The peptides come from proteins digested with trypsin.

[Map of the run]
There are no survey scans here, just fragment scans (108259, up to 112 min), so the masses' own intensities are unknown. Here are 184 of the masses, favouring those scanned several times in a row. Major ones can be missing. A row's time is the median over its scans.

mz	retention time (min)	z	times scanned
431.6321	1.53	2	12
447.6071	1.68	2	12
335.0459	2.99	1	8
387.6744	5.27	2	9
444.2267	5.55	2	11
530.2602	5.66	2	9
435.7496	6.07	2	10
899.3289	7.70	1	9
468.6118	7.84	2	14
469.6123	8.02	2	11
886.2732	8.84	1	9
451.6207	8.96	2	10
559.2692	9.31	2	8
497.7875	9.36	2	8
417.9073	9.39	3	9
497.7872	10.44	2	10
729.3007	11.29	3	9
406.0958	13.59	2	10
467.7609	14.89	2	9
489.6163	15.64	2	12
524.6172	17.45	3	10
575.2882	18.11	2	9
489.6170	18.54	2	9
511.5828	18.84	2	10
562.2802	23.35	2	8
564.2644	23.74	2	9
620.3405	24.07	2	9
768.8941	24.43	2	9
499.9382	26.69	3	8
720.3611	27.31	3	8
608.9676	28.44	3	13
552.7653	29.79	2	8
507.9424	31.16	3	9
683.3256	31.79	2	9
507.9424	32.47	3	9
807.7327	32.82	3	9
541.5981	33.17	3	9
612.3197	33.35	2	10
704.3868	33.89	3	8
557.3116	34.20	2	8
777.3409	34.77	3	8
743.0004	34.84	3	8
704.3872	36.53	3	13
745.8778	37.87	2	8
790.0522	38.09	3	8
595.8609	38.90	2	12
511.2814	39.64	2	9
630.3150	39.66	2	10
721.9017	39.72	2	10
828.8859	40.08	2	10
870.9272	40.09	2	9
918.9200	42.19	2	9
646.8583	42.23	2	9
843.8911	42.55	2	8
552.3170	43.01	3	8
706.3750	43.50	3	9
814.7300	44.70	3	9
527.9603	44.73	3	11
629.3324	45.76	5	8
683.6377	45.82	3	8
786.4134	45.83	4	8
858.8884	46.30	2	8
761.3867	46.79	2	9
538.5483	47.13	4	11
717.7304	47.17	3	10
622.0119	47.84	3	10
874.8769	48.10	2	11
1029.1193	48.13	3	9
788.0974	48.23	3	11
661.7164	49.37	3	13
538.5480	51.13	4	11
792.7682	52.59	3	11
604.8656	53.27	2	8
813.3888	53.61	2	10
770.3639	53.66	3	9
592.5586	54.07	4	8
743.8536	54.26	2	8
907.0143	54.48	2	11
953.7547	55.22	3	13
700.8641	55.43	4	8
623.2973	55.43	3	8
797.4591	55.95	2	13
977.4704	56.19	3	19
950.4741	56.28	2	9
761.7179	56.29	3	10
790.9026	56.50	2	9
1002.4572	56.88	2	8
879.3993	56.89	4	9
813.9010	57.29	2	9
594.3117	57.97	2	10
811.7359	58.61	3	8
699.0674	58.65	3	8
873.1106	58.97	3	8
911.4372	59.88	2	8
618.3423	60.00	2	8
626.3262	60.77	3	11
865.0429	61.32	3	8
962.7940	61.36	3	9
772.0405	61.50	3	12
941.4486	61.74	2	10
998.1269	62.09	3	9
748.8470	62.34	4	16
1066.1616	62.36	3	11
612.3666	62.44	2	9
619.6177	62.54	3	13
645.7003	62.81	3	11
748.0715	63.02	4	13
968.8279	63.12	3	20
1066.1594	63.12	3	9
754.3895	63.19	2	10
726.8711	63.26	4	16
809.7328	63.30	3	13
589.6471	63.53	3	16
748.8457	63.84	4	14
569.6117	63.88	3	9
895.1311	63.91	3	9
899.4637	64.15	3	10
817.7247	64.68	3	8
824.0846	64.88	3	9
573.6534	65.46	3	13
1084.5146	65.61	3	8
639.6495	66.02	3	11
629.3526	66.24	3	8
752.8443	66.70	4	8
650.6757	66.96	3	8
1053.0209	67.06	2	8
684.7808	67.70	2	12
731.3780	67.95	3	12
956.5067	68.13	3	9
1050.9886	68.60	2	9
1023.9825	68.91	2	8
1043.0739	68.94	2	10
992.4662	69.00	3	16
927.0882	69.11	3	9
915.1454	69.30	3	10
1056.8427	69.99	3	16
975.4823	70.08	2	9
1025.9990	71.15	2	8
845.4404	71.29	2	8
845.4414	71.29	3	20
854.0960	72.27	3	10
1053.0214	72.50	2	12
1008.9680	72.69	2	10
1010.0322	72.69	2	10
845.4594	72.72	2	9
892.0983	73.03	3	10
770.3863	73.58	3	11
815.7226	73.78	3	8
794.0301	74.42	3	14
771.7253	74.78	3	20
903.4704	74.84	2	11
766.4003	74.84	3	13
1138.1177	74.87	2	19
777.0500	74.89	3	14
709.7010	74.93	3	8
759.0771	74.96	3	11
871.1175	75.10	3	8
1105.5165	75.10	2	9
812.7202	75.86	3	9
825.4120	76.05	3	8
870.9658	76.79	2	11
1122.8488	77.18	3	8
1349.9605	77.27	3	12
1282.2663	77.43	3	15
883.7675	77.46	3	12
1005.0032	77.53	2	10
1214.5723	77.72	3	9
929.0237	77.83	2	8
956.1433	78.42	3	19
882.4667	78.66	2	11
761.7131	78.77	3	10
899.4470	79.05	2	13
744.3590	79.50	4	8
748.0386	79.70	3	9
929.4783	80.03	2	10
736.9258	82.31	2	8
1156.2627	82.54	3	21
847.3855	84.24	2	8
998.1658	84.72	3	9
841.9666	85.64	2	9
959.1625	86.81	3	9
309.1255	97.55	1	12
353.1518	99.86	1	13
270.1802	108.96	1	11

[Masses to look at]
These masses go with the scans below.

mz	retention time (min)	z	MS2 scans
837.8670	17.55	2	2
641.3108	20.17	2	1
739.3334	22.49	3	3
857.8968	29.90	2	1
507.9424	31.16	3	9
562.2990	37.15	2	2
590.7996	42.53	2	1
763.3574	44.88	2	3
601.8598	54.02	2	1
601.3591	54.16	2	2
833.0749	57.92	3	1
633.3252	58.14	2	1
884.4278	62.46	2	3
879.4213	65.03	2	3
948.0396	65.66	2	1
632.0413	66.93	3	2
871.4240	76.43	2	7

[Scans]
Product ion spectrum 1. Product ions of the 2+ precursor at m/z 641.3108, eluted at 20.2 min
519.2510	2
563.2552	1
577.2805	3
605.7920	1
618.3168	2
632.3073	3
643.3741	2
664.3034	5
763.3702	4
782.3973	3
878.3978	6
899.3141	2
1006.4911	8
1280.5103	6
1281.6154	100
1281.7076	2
Putative peptide: AGFKDVTLC(cam)DR
Confidence: 99%
Fragment ions:
ion	m/z
b(5)	519.25
y(4)	563.26
y(9)(2+)	577.28
y(10)(2+)	605.79
b(6)	618.32
prec-H2O(2+)	632.31
y(5)	664.30
y(6)	763.37
y(7)	878.40
y(8)	1006.49
prec	1281.62

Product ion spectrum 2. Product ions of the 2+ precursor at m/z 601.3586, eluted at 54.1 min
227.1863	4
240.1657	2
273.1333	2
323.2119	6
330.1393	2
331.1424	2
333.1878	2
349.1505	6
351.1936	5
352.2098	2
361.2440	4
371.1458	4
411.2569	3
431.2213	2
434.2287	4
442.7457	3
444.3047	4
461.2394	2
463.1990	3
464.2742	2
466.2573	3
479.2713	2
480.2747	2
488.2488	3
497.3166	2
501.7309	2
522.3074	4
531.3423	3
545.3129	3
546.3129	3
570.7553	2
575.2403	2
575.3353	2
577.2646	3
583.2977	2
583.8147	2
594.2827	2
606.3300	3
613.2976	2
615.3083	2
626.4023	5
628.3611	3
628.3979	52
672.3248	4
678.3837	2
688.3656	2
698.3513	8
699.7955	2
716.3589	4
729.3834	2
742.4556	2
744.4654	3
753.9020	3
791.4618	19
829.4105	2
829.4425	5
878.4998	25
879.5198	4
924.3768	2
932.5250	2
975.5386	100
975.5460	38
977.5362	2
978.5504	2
Putative peptide: LLPSYPGITIK
Confidence: 99%
Fragment ions:
ion	m/z
y(3)	361.24
b(4)	411.26
internal LPSY	461.24
y(9)-H2O(2+)	479.27
y(5)	531.34
internal PSYPGI	615.31
y(6)	628.40
y(7)	791.46
y(8)	878.50
y(9)	975.55

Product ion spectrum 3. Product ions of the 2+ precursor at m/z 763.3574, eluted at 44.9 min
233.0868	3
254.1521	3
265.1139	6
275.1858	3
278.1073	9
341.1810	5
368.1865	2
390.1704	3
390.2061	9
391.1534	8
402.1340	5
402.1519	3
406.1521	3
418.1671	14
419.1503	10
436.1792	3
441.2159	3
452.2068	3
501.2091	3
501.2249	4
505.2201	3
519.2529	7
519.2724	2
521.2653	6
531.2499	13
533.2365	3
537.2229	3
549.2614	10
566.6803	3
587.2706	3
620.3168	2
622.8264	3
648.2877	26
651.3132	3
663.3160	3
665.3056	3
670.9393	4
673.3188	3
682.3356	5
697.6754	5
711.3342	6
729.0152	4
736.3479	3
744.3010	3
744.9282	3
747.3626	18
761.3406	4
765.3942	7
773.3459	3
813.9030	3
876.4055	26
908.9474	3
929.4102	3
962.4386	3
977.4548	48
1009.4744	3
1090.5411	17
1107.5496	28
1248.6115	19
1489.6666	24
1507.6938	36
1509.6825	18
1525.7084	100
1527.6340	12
Putative peptide: YNGTITEVEEWGK
Confidence: 99%
Fragment ions:
ion	m/z
b(2)	278.11
y(3)	390.21
b(4)-H2O	418.17
b(4)-NH3	419.15
b(4)	436.18
y(4)	519.25
a(5)	521.27
b(5)-H2O	531.25
b(5)	549.26
y(5)	648.29
y(12)-NH3(2+)	673.32
y(6)	747.36
b(7)-H2O	761.34
y(7)	876.41
y(8)	977.45
y(9)	1090.54
y(11)	1248.61
prec	1525.71

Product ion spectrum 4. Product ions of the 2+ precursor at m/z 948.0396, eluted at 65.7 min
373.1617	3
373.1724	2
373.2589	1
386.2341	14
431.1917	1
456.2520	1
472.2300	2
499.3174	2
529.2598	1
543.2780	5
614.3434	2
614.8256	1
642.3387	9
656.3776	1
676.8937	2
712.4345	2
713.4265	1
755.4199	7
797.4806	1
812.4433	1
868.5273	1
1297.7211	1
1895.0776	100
Putative peptide: GSDLVAVIGKDELVIPAAK
Confidence: 99%
Fragment ions:
ion	m/z
b(4)	373.17
y(4)	386.23
b(5)	472.23
y(5)	499.32
b(6)	543.28
a(7)	614.34
b(7)	642.34
y(13)(2+)	676.89
y(14)(2+)	712.43
b(8)	755.42
b(9)	812.44
b(13)	1297.72
prec	1895.08

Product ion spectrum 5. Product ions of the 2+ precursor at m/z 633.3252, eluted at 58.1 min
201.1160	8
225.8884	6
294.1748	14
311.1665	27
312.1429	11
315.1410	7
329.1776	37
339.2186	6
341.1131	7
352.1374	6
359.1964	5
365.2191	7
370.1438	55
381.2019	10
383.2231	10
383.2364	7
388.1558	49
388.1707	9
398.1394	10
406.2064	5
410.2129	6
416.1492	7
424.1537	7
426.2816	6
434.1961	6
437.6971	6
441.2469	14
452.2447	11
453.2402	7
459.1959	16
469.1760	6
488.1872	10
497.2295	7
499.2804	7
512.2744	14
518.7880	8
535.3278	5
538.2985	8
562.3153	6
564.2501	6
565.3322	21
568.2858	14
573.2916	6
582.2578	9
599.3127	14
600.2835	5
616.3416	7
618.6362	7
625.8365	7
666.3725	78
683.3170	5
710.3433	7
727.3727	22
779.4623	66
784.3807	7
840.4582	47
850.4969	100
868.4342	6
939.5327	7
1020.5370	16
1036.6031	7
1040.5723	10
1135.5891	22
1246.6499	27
Putative peptide: GDGWALTLAYAK
Confidence: 99%
Fragment ions:
ion	m/z
internal GWA	315.14
a(4)	388.16
b(4)-H2O	398.14
b(4)	416.15
y(4)	452.24
b(5)-H2O	469.18
y(9)(2+)	518.79
y(10)-H2O(2+)	538.30
y(5)	565.33
b(6)-H2O	582.26
b(6)	600.28
y(6)	666.37
b(7)-H2O	683.32
y(7)	779.46
y(8)	850.50
y(9)	1036.60

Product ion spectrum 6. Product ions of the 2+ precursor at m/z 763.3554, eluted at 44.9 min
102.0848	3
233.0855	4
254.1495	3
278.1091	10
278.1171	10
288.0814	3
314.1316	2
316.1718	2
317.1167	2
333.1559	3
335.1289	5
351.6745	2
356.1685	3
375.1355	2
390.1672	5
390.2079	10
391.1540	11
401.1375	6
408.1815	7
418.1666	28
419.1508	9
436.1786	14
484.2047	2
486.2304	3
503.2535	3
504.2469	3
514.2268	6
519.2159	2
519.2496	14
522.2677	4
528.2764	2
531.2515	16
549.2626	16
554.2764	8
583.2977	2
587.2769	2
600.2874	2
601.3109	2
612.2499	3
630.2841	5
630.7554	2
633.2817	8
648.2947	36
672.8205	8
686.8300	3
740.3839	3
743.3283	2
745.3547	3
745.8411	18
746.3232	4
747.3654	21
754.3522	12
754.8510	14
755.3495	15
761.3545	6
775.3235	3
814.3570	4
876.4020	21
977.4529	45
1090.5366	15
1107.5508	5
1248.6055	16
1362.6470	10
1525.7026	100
Same precursor as scan 3 and at about the same time. Recurring here: scan 3's y(3), y(4), y(5), y(6), y(7), y(8), y(9) and y(11).
Putative peptide: YNGTITEVEEWGK
Confidence: 99%
Fragment ions:
ion	m/z
b(2)	278.12
b(3)-H2O	317.12
b(3)	335.13
y(3)	390.21
b(4)-H2O	418.17
b(4)-NH3	419.15
b(4)	436.18
y(4)	519.25
b(5)-H2O	531.25
b(5)	549.26
y(5)-H2O	630.28
b(6)-NH3	633.28
y(5)	648.29
y(12)-H2O(2+)	672.82
y(6)	747.37
prec-H2O(2+)	754.35
prec-NH3(2+)	754.85
prec-NH3(2+)+i	755.35
b(7)-H2O	761.35
y(7)	876.40
y(8)	977.45
y(9)	1090.54
y(11)	1248.61
y(12)	1362.65
prec	1525.70

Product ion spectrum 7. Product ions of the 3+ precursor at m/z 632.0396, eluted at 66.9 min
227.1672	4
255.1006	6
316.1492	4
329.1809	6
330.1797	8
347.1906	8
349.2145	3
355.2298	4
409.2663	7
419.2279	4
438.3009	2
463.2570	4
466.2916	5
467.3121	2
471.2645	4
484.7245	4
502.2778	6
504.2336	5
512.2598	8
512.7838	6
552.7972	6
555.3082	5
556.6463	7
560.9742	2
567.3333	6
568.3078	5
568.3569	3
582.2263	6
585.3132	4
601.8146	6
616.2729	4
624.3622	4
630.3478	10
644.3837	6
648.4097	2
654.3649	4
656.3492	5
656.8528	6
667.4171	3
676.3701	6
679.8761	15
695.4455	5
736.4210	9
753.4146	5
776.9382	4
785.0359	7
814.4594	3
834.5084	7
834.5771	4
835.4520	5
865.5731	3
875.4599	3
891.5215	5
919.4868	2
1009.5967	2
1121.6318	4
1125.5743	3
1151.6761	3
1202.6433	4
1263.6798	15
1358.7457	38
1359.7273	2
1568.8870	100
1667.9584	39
Putative peptide: IIVPIVGVTKDDIIAEAK
Confidence: 90%
Fragment ions:
ion	m/z
y(3)-H2O	329.18
y(3)	347.19
b(11)(2+)	568.36
y(12)(2+)	630.35
y(13)(2+)	679.88
y(14)(2+)	736.42
y(11)	1202.64
y(13)	1358.75
y(15)	1568.89
y(16)	1667.96

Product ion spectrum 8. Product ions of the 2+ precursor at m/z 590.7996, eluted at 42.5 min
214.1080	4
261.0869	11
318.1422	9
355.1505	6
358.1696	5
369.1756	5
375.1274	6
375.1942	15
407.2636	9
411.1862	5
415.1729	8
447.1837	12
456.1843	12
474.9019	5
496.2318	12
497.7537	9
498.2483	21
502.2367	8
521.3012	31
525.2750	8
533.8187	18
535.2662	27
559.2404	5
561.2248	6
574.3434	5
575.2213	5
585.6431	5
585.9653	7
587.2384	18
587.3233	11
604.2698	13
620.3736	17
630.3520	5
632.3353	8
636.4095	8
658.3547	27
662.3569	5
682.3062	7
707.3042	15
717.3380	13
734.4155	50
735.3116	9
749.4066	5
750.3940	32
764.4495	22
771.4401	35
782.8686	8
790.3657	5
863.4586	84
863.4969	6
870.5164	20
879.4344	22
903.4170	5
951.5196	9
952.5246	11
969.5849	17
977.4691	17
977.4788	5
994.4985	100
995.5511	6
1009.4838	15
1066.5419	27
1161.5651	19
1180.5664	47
Putative peptide: SVMENVNFIK
Confidence: 99%
Fragment ions:
ion	m/z
b(3)	318.14
y(3)	407.26
b(4)	447.18
y(8)(2+)	497.75
y(4)	521.30
b(5)	561.22
y(5)	620.37
y(6)	734.42
y(7)	863.46
y(8)-NH3	977.48
y(8)	994.50

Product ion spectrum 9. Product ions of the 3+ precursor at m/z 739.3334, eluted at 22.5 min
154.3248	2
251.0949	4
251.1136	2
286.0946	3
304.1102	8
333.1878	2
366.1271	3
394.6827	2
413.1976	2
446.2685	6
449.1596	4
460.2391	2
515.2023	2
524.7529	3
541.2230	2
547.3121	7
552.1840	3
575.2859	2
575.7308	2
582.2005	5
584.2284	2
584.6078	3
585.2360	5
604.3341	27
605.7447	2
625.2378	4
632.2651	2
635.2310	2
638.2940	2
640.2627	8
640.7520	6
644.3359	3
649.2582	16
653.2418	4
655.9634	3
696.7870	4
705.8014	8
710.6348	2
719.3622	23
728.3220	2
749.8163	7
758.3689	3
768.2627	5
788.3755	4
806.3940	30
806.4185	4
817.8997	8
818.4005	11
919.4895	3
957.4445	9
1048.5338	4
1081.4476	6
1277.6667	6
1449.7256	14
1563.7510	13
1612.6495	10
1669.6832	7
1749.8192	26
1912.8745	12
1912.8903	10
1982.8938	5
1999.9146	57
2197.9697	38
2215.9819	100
Putative peptide: SESYDADGNKTEISDGTLSAR
Confidence: 99%
Fragment ions:
ion	m/z
b(3)	304.11
y(3)	333.19
internal SYD	366.13
y(4)	446.27
b(4)-H2O	449.16
y(9)(2+)	460.24
y(5)	547.31
y(11)(2+)	575.29
b(11)-H2O(2+)	575.73
b(5)	582.20
y(6)	604.33
a(6)	625.24
b(6)-H2O	635.23
y(18)(3+)	638.29
b(12)-H2O(2+)	640.26
b(12)-NH3(2+)	640.75
b(12)(2+)	649.26
b(6)	653.24
b(13)-H2O(2+)	696.79
b(13)(2+)	705.80
y(7)	719.36
b(7)	768.26
y(8)-H2O	788.38
y(8)	806.39
y(16)(2+)	817.90
y(16)(2+)+i	818.40
y(9)	919.49
y(10)	1048.53
y(12)	1277.67
y(15)	1563.75
b(15)	1612.65
b(16)	1669.68
y(17)	1749.82
y(18)	1912.89
y(19)-NH3	1982.89
y(19)	1999.91
prec	2215.98

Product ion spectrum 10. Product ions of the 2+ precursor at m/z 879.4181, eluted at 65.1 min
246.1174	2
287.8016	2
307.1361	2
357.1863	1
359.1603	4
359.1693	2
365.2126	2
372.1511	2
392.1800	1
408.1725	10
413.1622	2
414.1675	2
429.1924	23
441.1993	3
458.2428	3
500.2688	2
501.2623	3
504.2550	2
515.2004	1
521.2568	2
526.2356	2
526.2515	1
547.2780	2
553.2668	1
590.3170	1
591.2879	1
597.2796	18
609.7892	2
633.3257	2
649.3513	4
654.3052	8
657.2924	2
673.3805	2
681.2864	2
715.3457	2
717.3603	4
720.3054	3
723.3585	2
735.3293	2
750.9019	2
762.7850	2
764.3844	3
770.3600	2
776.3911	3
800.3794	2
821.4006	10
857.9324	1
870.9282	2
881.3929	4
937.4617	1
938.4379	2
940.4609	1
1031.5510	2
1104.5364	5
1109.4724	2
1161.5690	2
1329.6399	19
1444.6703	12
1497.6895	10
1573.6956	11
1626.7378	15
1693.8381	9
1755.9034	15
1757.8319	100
Putative peptide: ALEDPAGPWGDKIM(ox)EL
Confidence: 99%
Fragment ions:
ion	m/z
y(3)	408.17
internal EDPA	413.16
b(4)	429.19
y(8)(2+)	504.26
y(4)	521.26
b(5)	526.25
b(6)	597.28
y(5)	649.35
b(7)	654.31
y(6)	764.38
y(7)	821.40
prec-NH3(2+)	870.93
y(9)	1104.54
b(11)	1109.47
y(10)	1161.57
y(12)	1329.64
y(13)	1444.67
b(14)	1497.69
y(14)	1573.70
b(15)	1626.74
prec	1757.83

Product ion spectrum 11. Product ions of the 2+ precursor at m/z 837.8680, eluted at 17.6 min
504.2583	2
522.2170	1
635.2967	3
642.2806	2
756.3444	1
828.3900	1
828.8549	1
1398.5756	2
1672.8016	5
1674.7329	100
Putative peptide: YLDKDYEEDEEVK
Confidence: 90%
Fragment ions:
ion	m/z
y(4)	504.26
b(5)	635.30
y(10)(2+)	642.28
y(12)(2+)	756.34
prec-H2O(2+)	828.85
y(11)	1398.58

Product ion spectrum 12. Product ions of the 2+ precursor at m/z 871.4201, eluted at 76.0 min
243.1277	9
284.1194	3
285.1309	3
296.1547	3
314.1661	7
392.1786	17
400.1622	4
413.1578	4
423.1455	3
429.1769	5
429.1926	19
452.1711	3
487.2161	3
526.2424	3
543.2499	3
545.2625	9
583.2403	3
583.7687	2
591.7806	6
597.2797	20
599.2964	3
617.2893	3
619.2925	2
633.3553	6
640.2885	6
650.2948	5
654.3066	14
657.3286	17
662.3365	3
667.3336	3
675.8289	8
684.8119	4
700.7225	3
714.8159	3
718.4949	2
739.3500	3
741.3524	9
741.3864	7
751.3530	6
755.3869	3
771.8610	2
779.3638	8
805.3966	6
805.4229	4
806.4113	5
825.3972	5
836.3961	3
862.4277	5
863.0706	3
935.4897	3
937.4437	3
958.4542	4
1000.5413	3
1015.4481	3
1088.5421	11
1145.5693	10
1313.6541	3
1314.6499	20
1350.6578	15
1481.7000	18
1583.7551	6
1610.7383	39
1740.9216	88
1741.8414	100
Compared with scan 10, this peptide measures about 16.00 Da lighter. The peaks in common include scan 10's b(4), b(5), b(6) and b(7). Shifted by that mass: scan 10's b(14) to 1481.70, b(15) to 1610.74, y(3) to 392.18, y(5) to 633.36, y(7) to 805.42.
Putative peptide: ALEDPAGPWGDKIMEL
Confidence: 99%
Fragment ions:
ion	m/z
y(2)-H2O	243.13
internal DPA	284.12
b(3)-H2O	296.15
b(3)	314.17
y(3)	392.18
b(4)	429.19
b(5)	526.24
b(6)	597.28
b(12)(2+)	619.29
y(5)	633.36
b(7)	654.31
y(12)(2+)	657.33
b(13)-NH3(2+)	667.33
b(13)(2+)	675.83
b(14)(2+)	741.35
b(8)	751.35
y(14)(2+)	779.36
y(7)	805.42
prec-H2O(2+)	862.43
b(9)	937.44
y(9)	1088.54
y(10)	1145.57
y(12)	1313.65
b(13)	1350.66
b(14)	1481.70
b(15)	1610.74
prec	1741.84

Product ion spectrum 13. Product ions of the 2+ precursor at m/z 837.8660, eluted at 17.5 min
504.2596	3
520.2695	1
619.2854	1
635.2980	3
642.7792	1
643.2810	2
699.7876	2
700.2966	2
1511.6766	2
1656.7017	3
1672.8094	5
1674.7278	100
Putative peptide: YLDKDYEEDEEVK
Confidence: 90%
Fragment ions:
ion	m/z
y(4)	504.26
b(4)	520.27
y(5)	619.29
b(5)	635.30
y(11)(2+)	699.79

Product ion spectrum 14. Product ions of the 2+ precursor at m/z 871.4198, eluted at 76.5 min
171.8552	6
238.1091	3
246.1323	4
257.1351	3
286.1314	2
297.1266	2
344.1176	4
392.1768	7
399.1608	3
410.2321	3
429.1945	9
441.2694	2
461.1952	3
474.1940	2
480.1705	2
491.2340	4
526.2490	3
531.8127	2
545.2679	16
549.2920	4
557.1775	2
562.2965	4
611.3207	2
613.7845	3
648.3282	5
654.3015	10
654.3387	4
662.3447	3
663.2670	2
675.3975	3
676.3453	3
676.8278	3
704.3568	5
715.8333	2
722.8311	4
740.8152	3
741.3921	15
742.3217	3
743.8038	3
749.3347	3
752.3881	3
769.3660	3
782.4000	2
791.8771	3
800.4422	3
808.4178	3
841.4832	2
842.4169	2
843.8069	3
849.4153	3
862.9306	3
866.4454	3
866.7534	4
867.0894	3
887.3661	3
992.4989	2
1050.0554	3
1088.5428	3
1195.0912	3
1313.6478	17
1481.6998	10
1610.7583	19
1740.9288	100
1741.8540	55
Same precursor as scan 12 and at about the same time. The peaks in common include scan 12's b(4), b(5), b(7), b(14), b(15), y(3), y(9) and y(12).
Putative peptide: ALEDPAGPWGDKIMEL
Confidence: 60%
Fragment ions:
ion	m/z
y(3)	392.18
b(4)	429.19
b(5)	526.25
y(12)-H2O(2+)	648.33
b(7)	654.30
y(9)	1088.54
y(12)	1313.65
b(14)	1481.70
b(15)	1610.76

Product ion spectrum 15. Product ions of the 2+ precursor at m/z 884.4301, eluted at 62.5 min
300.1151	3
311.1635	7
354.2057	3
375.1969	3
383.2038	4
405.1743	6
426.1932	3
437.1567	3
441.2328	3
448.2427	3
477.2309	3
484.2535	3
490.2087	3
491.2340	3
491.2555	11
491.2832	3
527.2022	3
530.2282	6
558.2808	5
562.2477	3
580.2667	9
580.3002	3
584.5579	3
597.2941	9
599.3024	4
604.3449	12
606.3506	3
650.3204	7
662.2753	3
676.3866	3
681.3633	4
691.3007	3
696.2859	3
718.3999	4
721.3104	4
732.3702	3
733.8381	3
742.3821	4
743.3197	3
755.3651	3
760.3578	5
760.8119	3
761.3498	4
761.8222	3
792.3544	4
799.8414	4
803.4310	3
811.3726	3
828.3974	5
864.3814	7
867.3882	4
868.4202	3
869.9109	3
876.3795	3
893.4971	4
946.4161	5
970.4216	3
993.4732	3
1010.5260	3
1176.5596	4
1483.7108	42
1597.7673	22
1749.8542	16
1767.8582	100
Putative peptide: LGNPSQYDAFAINMVK
Confidence: 99%
Fragment ions:
ion	m/z
internal DAFA	405.17
y(4)	491.26
b(6)-NH3	580.27
b(6)	597.29
y(5)	604.34
y(11)(2+)	650.32
internal PSQYDA	662.28
y(13)-NH3(2+)	733.84
b(7)-NH3	743.32
b(7)	760.36
y(8)	893.50
b(9)	946.42
y(13)	1483.71
y(14)	1597.77
prec	1767.86

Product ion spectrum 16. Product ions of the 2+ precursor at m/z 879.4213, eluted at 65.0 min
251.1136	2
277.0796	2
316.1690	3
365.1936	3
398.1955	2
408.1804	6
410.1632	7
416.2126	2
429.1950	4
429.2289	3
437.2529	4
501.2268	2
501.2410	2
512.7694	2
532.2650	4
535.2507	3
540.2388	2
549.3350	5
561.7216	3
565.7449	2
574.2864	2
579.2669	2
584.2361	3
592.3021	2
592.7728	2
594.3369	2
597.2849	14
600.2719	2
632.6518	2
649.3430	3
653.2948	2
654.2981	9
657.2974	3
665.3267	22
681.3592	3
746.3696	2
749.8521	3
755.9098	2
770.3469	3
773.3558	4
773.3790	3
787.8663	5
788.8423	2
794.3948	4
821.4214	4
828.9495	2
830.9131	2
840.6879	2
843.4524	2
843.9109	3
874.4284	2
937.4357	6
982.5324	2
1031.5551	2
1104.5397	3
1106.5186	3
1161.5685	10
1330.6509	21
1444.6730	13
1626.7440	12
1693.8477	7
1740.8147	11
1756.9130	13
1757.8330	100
Same precursor as scan 10 and at about the same time. Shared peaks include scan 10's b(4), b(6), b(7), b(15), y(3), y(9), y(10) and y(13).
Putative peptide: ALEDPAGPWGDKIM(ox)EL
Confidence: 99%
Fragment ions:
ion	m/z
y(3)	408.18
b(4)	429.20
b(6)-H2O	579.27
b(6)	597.28
b(7)	654.30
y(12)(2+)	665.33
y(6)-H2O	746.37
y(7)	821.42
y(15)(2+)	843.91
b(9)	937.44
y(9)	1104.54
y(10)	1161.57
y(13)	1444.67
b(15)	1626.74
prec	1757.83

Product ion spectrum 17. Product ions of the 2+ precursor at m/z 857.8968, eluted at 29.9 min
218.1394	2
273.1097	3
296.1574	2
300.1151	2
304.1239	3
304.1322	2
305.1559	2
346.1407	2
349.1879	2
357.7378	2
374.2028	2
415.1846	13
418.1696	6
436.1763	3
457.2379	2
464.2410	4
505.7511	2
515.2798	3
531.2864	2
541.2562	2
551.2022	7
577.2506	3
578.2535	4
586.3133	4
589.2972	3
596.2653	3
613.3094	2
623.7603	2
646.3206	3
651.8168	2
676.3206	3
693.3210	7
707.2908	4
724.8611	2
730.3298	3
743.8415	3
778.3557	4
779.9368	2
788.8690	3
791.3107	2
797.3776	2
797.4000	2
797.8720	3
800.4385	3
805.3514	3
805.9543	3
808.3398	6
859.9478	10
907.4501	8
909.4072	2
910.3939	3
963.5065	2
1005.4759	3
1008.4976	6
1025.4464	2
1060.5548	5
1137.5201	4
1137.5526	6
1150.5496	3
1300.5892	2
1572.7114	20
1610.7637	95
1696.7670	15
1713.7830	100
Putative peptide: AASGQYETTLQSEMAK
Confidence: 99%
Fragment ions:
ion	m/z
y(3)	349.19
b(5)	415.18
b(6)	578.25
y(6)	693.32
b(7)	707.29
y(14)-NH3(2+)	778.36
b(8)-NH3	791.31
b(8)	808.34
y(8)	907.45
y(9)	1008.50
y(10)	1137.55
b(11)	1150.55
y(11)	1300.59
y(14)	1572.71

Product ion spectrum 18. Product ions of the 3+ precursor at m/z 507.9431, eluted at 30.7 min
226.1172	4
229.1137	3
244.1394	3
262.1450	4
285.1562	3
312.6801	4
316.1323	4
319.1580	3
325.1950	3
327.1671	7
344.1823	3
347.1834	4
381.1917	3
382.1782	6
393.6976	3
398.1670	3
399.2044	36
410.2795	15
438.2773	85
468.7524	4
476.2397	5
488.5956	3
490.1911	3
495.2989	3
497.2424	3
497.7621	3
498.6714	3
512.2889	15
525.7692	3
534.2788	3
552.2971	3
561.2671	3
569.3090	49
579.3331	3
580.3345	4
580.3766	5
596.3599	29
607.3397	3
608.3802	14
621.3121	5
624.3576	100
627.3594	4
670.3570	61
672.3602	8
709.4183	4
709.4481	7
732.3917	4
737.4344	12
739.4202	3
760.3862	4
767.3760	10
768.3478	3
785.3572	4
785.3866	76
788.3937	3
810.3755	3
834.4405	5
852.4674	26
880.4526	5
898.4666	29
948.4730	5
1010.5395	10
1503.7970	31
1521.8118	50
Putative peptide: RPAIWIDTGIHSR
Confidence: 99%
Fragment ions:
ion	m/z
internal ID	229.11
y(2)-H2O	244.14
y(2)	262.15
y(5)(2+)	285.16
b(5)(2+)	312.68
b(3)	325.20
y(6)-NH3(2+)	327.17
y(3)-H2O	381.19
y(3)-NH3	382.18
y(3)	399.20
b(4)	438.28
b(8)-NH3(2+)	468.75
y(4)	512.29
y(5)	569.31
a(5)	596.36
b(5)-NH3	607.34
b(5)	624.36
y(6)	670.36
a(6)	709.45
b(6)	737.43
y(7)-H2O	767.38
y(7)-NH3	768.35
y(7)	785.39
b(7)-H2O	834.44
b(7)	852.47
y(8)-H2O	880.45
y(8)	898.47
b(9)	1010.54
prec	1521.81

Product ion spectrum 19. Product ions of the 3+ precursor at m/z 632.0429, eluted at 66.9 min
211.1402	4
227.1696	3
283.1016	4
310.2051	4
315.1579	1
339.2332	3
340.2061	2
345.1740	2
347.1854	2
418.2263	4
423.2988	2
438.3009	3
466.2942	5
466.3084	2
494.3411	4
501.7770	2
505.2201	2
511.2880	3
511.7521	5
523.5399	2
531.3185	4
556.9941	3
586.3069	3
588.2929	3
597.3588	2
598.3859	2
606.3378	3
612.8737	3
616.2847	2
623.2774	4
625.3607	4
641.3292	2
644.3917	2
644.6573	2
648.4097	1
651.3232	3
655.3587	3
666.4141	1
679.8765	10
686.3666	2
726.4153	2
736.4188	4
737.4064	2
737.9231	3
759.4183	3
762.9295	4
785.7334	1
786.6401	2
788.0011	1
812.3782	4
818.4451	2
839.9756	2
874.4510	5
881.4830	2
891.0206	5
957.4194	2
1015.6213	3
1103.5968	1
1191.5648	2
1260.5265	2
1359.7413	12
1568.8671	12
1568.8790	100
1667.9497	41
Same precursor as scan 7 and at about the same time. Recurring here: that scan's y(13)(2+), y(14)(2+), y(15) and y(16).
Putative peptide: IIVPIVGVTKDDIIAEAK
Confidence: 99%
Fragment ions:
ion	m/z
internal TKD	345.17
y(4)	418.23
b(4)	423.30
y(9)(2+)	501.78
y(5)	531.32
y(6)	644.39
y(13)(2+)	679.88
y(14)(2+)	736.42
y(7)	759.42
y(8)	874.45
y(17)(2+)	891.02
y(10)	1103.60
y(15)	1568.88
y(16)	1667.95

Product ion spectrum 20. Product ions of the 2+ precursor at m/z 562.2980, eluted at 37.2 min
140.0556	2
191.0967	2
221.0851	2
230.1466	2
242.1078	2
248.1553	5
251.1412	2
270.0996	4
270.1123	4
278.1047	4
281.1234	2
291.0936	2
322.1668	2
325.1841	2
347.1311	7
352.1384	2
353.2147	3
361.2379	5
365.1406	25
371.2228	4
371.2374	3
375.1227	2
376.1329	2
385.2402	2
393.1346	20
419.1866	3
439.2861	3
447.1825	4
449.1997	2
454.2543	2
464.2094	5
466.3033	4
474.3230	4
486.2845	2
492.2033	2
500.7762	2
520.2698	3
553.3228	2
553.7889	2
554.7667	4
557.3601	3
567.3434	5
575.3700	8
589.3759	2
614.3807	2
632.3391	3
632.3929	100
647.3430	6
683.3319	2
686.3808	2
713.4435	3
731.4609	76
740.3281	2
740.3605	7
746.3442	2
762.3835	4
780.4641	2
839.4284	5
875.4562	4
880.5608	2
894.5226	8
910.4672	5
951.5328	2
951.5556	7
Putative peptide: DGGYVGTLITK
Confidence: 99%
Fragment ions:
ion	m/z
y(2)-H2O	230.15
y(2)	248.16
y(3)	361.24
a(4)	365.14
internal VGTL	371.22
b(4)-H2O	375.12
internal GTLI	385.24
b(4)	393.13
a(5)	464.21
y(4)	474.32
b(5)	492.20
prec-NH3(2+)	553.79
y(5)-H2O	557.36
y(5)	575.37
y(6)-H2O	614.38
y(6)	632.39
y(7)-H2O	713.44
y(7)	731.46
y(8)	894.52
y(9)	951.56

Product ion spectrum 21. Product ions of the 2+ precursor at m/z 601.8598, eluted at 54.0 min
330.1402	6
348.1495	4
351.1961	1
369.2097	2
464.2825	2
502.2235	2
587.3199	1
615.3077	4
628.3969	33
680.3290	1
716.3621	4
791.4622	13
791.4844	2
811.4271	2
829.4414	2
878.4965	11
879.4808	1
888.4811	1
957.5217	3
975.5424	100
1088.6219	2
Putative peptide: LLPSYPGITIK via the M+1 peak
Confidence: 98%
Fragment ions:
ion	m/z
internal PSY-H2O	330.14
internal PSY	348.15
internal PGIT	369.21
internal PSYPG	502.22
internal PSYPGI	615.31
y(6)	628.40
y(7)	791.46
y(8)	878.50
y(9)-H2O	957.52
y(9)	975.54
y(10)	1088.62

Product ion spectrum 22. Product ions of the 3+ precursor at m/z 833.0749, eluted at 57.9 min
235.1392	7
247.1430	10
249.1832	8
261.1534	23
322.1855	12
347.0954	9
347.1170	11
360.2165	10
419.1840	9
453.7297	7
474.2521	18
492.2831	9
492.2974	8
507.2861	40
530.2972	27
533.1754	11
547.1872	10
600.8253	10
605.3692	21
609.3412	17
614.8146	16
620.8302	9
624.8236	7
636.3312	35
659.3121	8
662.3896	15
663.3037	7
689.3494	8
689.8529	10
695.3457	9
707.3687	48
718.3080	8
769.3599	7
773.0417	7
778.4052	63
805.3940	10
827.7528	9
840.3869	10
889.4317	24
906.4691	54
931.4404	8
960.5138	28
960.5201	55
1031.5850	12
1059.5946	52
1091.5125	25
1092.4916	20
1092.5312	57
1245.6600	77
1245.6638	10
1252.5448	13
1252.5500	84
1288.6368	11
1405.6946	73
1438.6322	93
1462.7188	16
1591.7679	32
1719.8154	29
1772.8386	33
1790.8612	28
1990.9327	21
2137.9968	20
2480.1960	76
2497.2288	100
Putative peptide: AIVAHIGPSNVWC(cam)GEQAAEFVNK
Confidence: 99%
Fragment ions:
ion	m/z
internal FV	247.14
y(2)	261.15
internal AHI	322.19
internal WC(cam)	347.12
y(3)	360.22
y(8)(2+)	453.73
b(5)	492.30
y(4)	507.29
b(11)(2+)	530.30
internal WC(cam)GE	533.18
b(6)	605.37
b(12)-NH3(2+)	614.81
y(5)	636.33
b(7)	662.39
y(6)-H2O	689.35
y(6)	707.37
y(13)(2+)	769.36
y(7)	778.41
y(8)-NH3	889.43
y(8)	906.47
b(18)(2+)	931.44
b(10)	960.52
b(11)	1059.59
y(10)	1092.53
b(12)	1245.66
y(11)	1252.55
b(13)	1405.69
y(12)	1438.63
b(14)	1462.72
b(15)	1591.77
b(16)	1719.82
b(17)-H2O	1772.84
b(17)	1790.86
b(19)	1990.93
b(20)	2138.00
prec	2497.23

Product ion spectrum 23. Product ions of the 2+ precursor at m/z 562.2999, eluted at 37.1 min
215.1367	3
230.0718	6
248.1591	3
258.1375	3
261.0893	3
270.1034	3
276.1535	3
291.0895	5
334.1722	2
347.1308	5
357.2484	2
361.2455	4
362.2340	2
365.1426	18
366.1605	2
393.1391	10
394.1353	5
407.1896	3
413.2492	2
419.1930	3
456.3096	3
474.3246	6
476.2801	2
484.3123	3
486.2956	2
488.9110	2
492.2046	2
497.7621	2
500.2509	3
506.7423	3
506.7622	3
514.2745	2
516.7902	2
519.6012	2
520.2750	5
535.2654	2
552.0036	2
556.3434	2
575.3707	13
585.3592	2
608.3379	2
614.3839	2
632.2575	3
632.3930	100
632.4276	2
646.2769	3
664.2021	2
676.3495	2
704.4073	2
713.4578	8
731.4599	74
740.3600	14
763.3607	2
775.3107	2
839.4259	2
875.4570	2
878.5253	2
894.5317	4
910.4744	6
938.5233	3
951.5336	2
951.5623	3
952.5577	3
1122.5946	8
Same precursor as scan 20 and at about the same time. Recurring here: that scan's y(2), y(3), y(4), y(5), y(6), y(7), y(8) and y(9).
Putative peptide: DGGYVGTLITK
Confidence: 99%
Fragment ions:
ion	m/z
internal TL	215.14
y(2)	248.16
y(3)	361.25
a(4)	365.14
b(4)	393.14
y(4)-H2O	456.31
y(4)	474.32
y(9)(2+)	476.28
b(5)	492.20
y(5)	575.37
y(6)-H2O	614.38
b(7)-H2O	632.26
y(6)	632.39
y(7)-H2O	713.46
y(7)	731.46
b(8)	763.36
y(8)	894.53
y(9)	951.56
y(9)+i	952.56

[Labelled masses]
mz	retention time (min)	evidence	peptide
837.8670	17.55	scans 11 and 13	YLDKDYEEDEEVK
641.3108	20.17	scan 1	AGFKDVTLC(cam)DR
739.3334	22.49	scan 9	SESYDADGNKTEISDGTLSAR
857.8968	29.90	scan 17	AASGQYETTLQSEMAK
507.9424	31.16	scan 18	RPAIWIDTGIHSR
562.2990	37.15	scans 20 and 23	DGGYVGTLITK
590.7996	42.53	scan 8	SVMENVNFIK
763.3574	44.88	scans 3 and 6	YNGTITEVEEWGK
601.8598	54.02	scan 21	LLPSYPGITIK via the M+1 peak
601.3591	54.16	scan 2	LLPSYPGITIK
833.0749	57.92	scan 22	AIVAHIGPSNVWC(cam)GEQAAEFVNK
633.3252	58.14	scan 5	GDGWALTLAYAK
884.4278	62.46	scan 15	LGNPSQYDAFAINMVK
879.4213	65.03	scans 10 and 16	ALEDPAGPWGDKIM(ox)EL
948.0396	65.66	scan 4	GSDLVAVIGKDELVIPAAK
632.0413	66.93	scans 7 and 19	IIVPIVGVTKDDIIAEAK
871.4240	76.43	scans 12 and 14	ALEDPAGPWGDKIMEL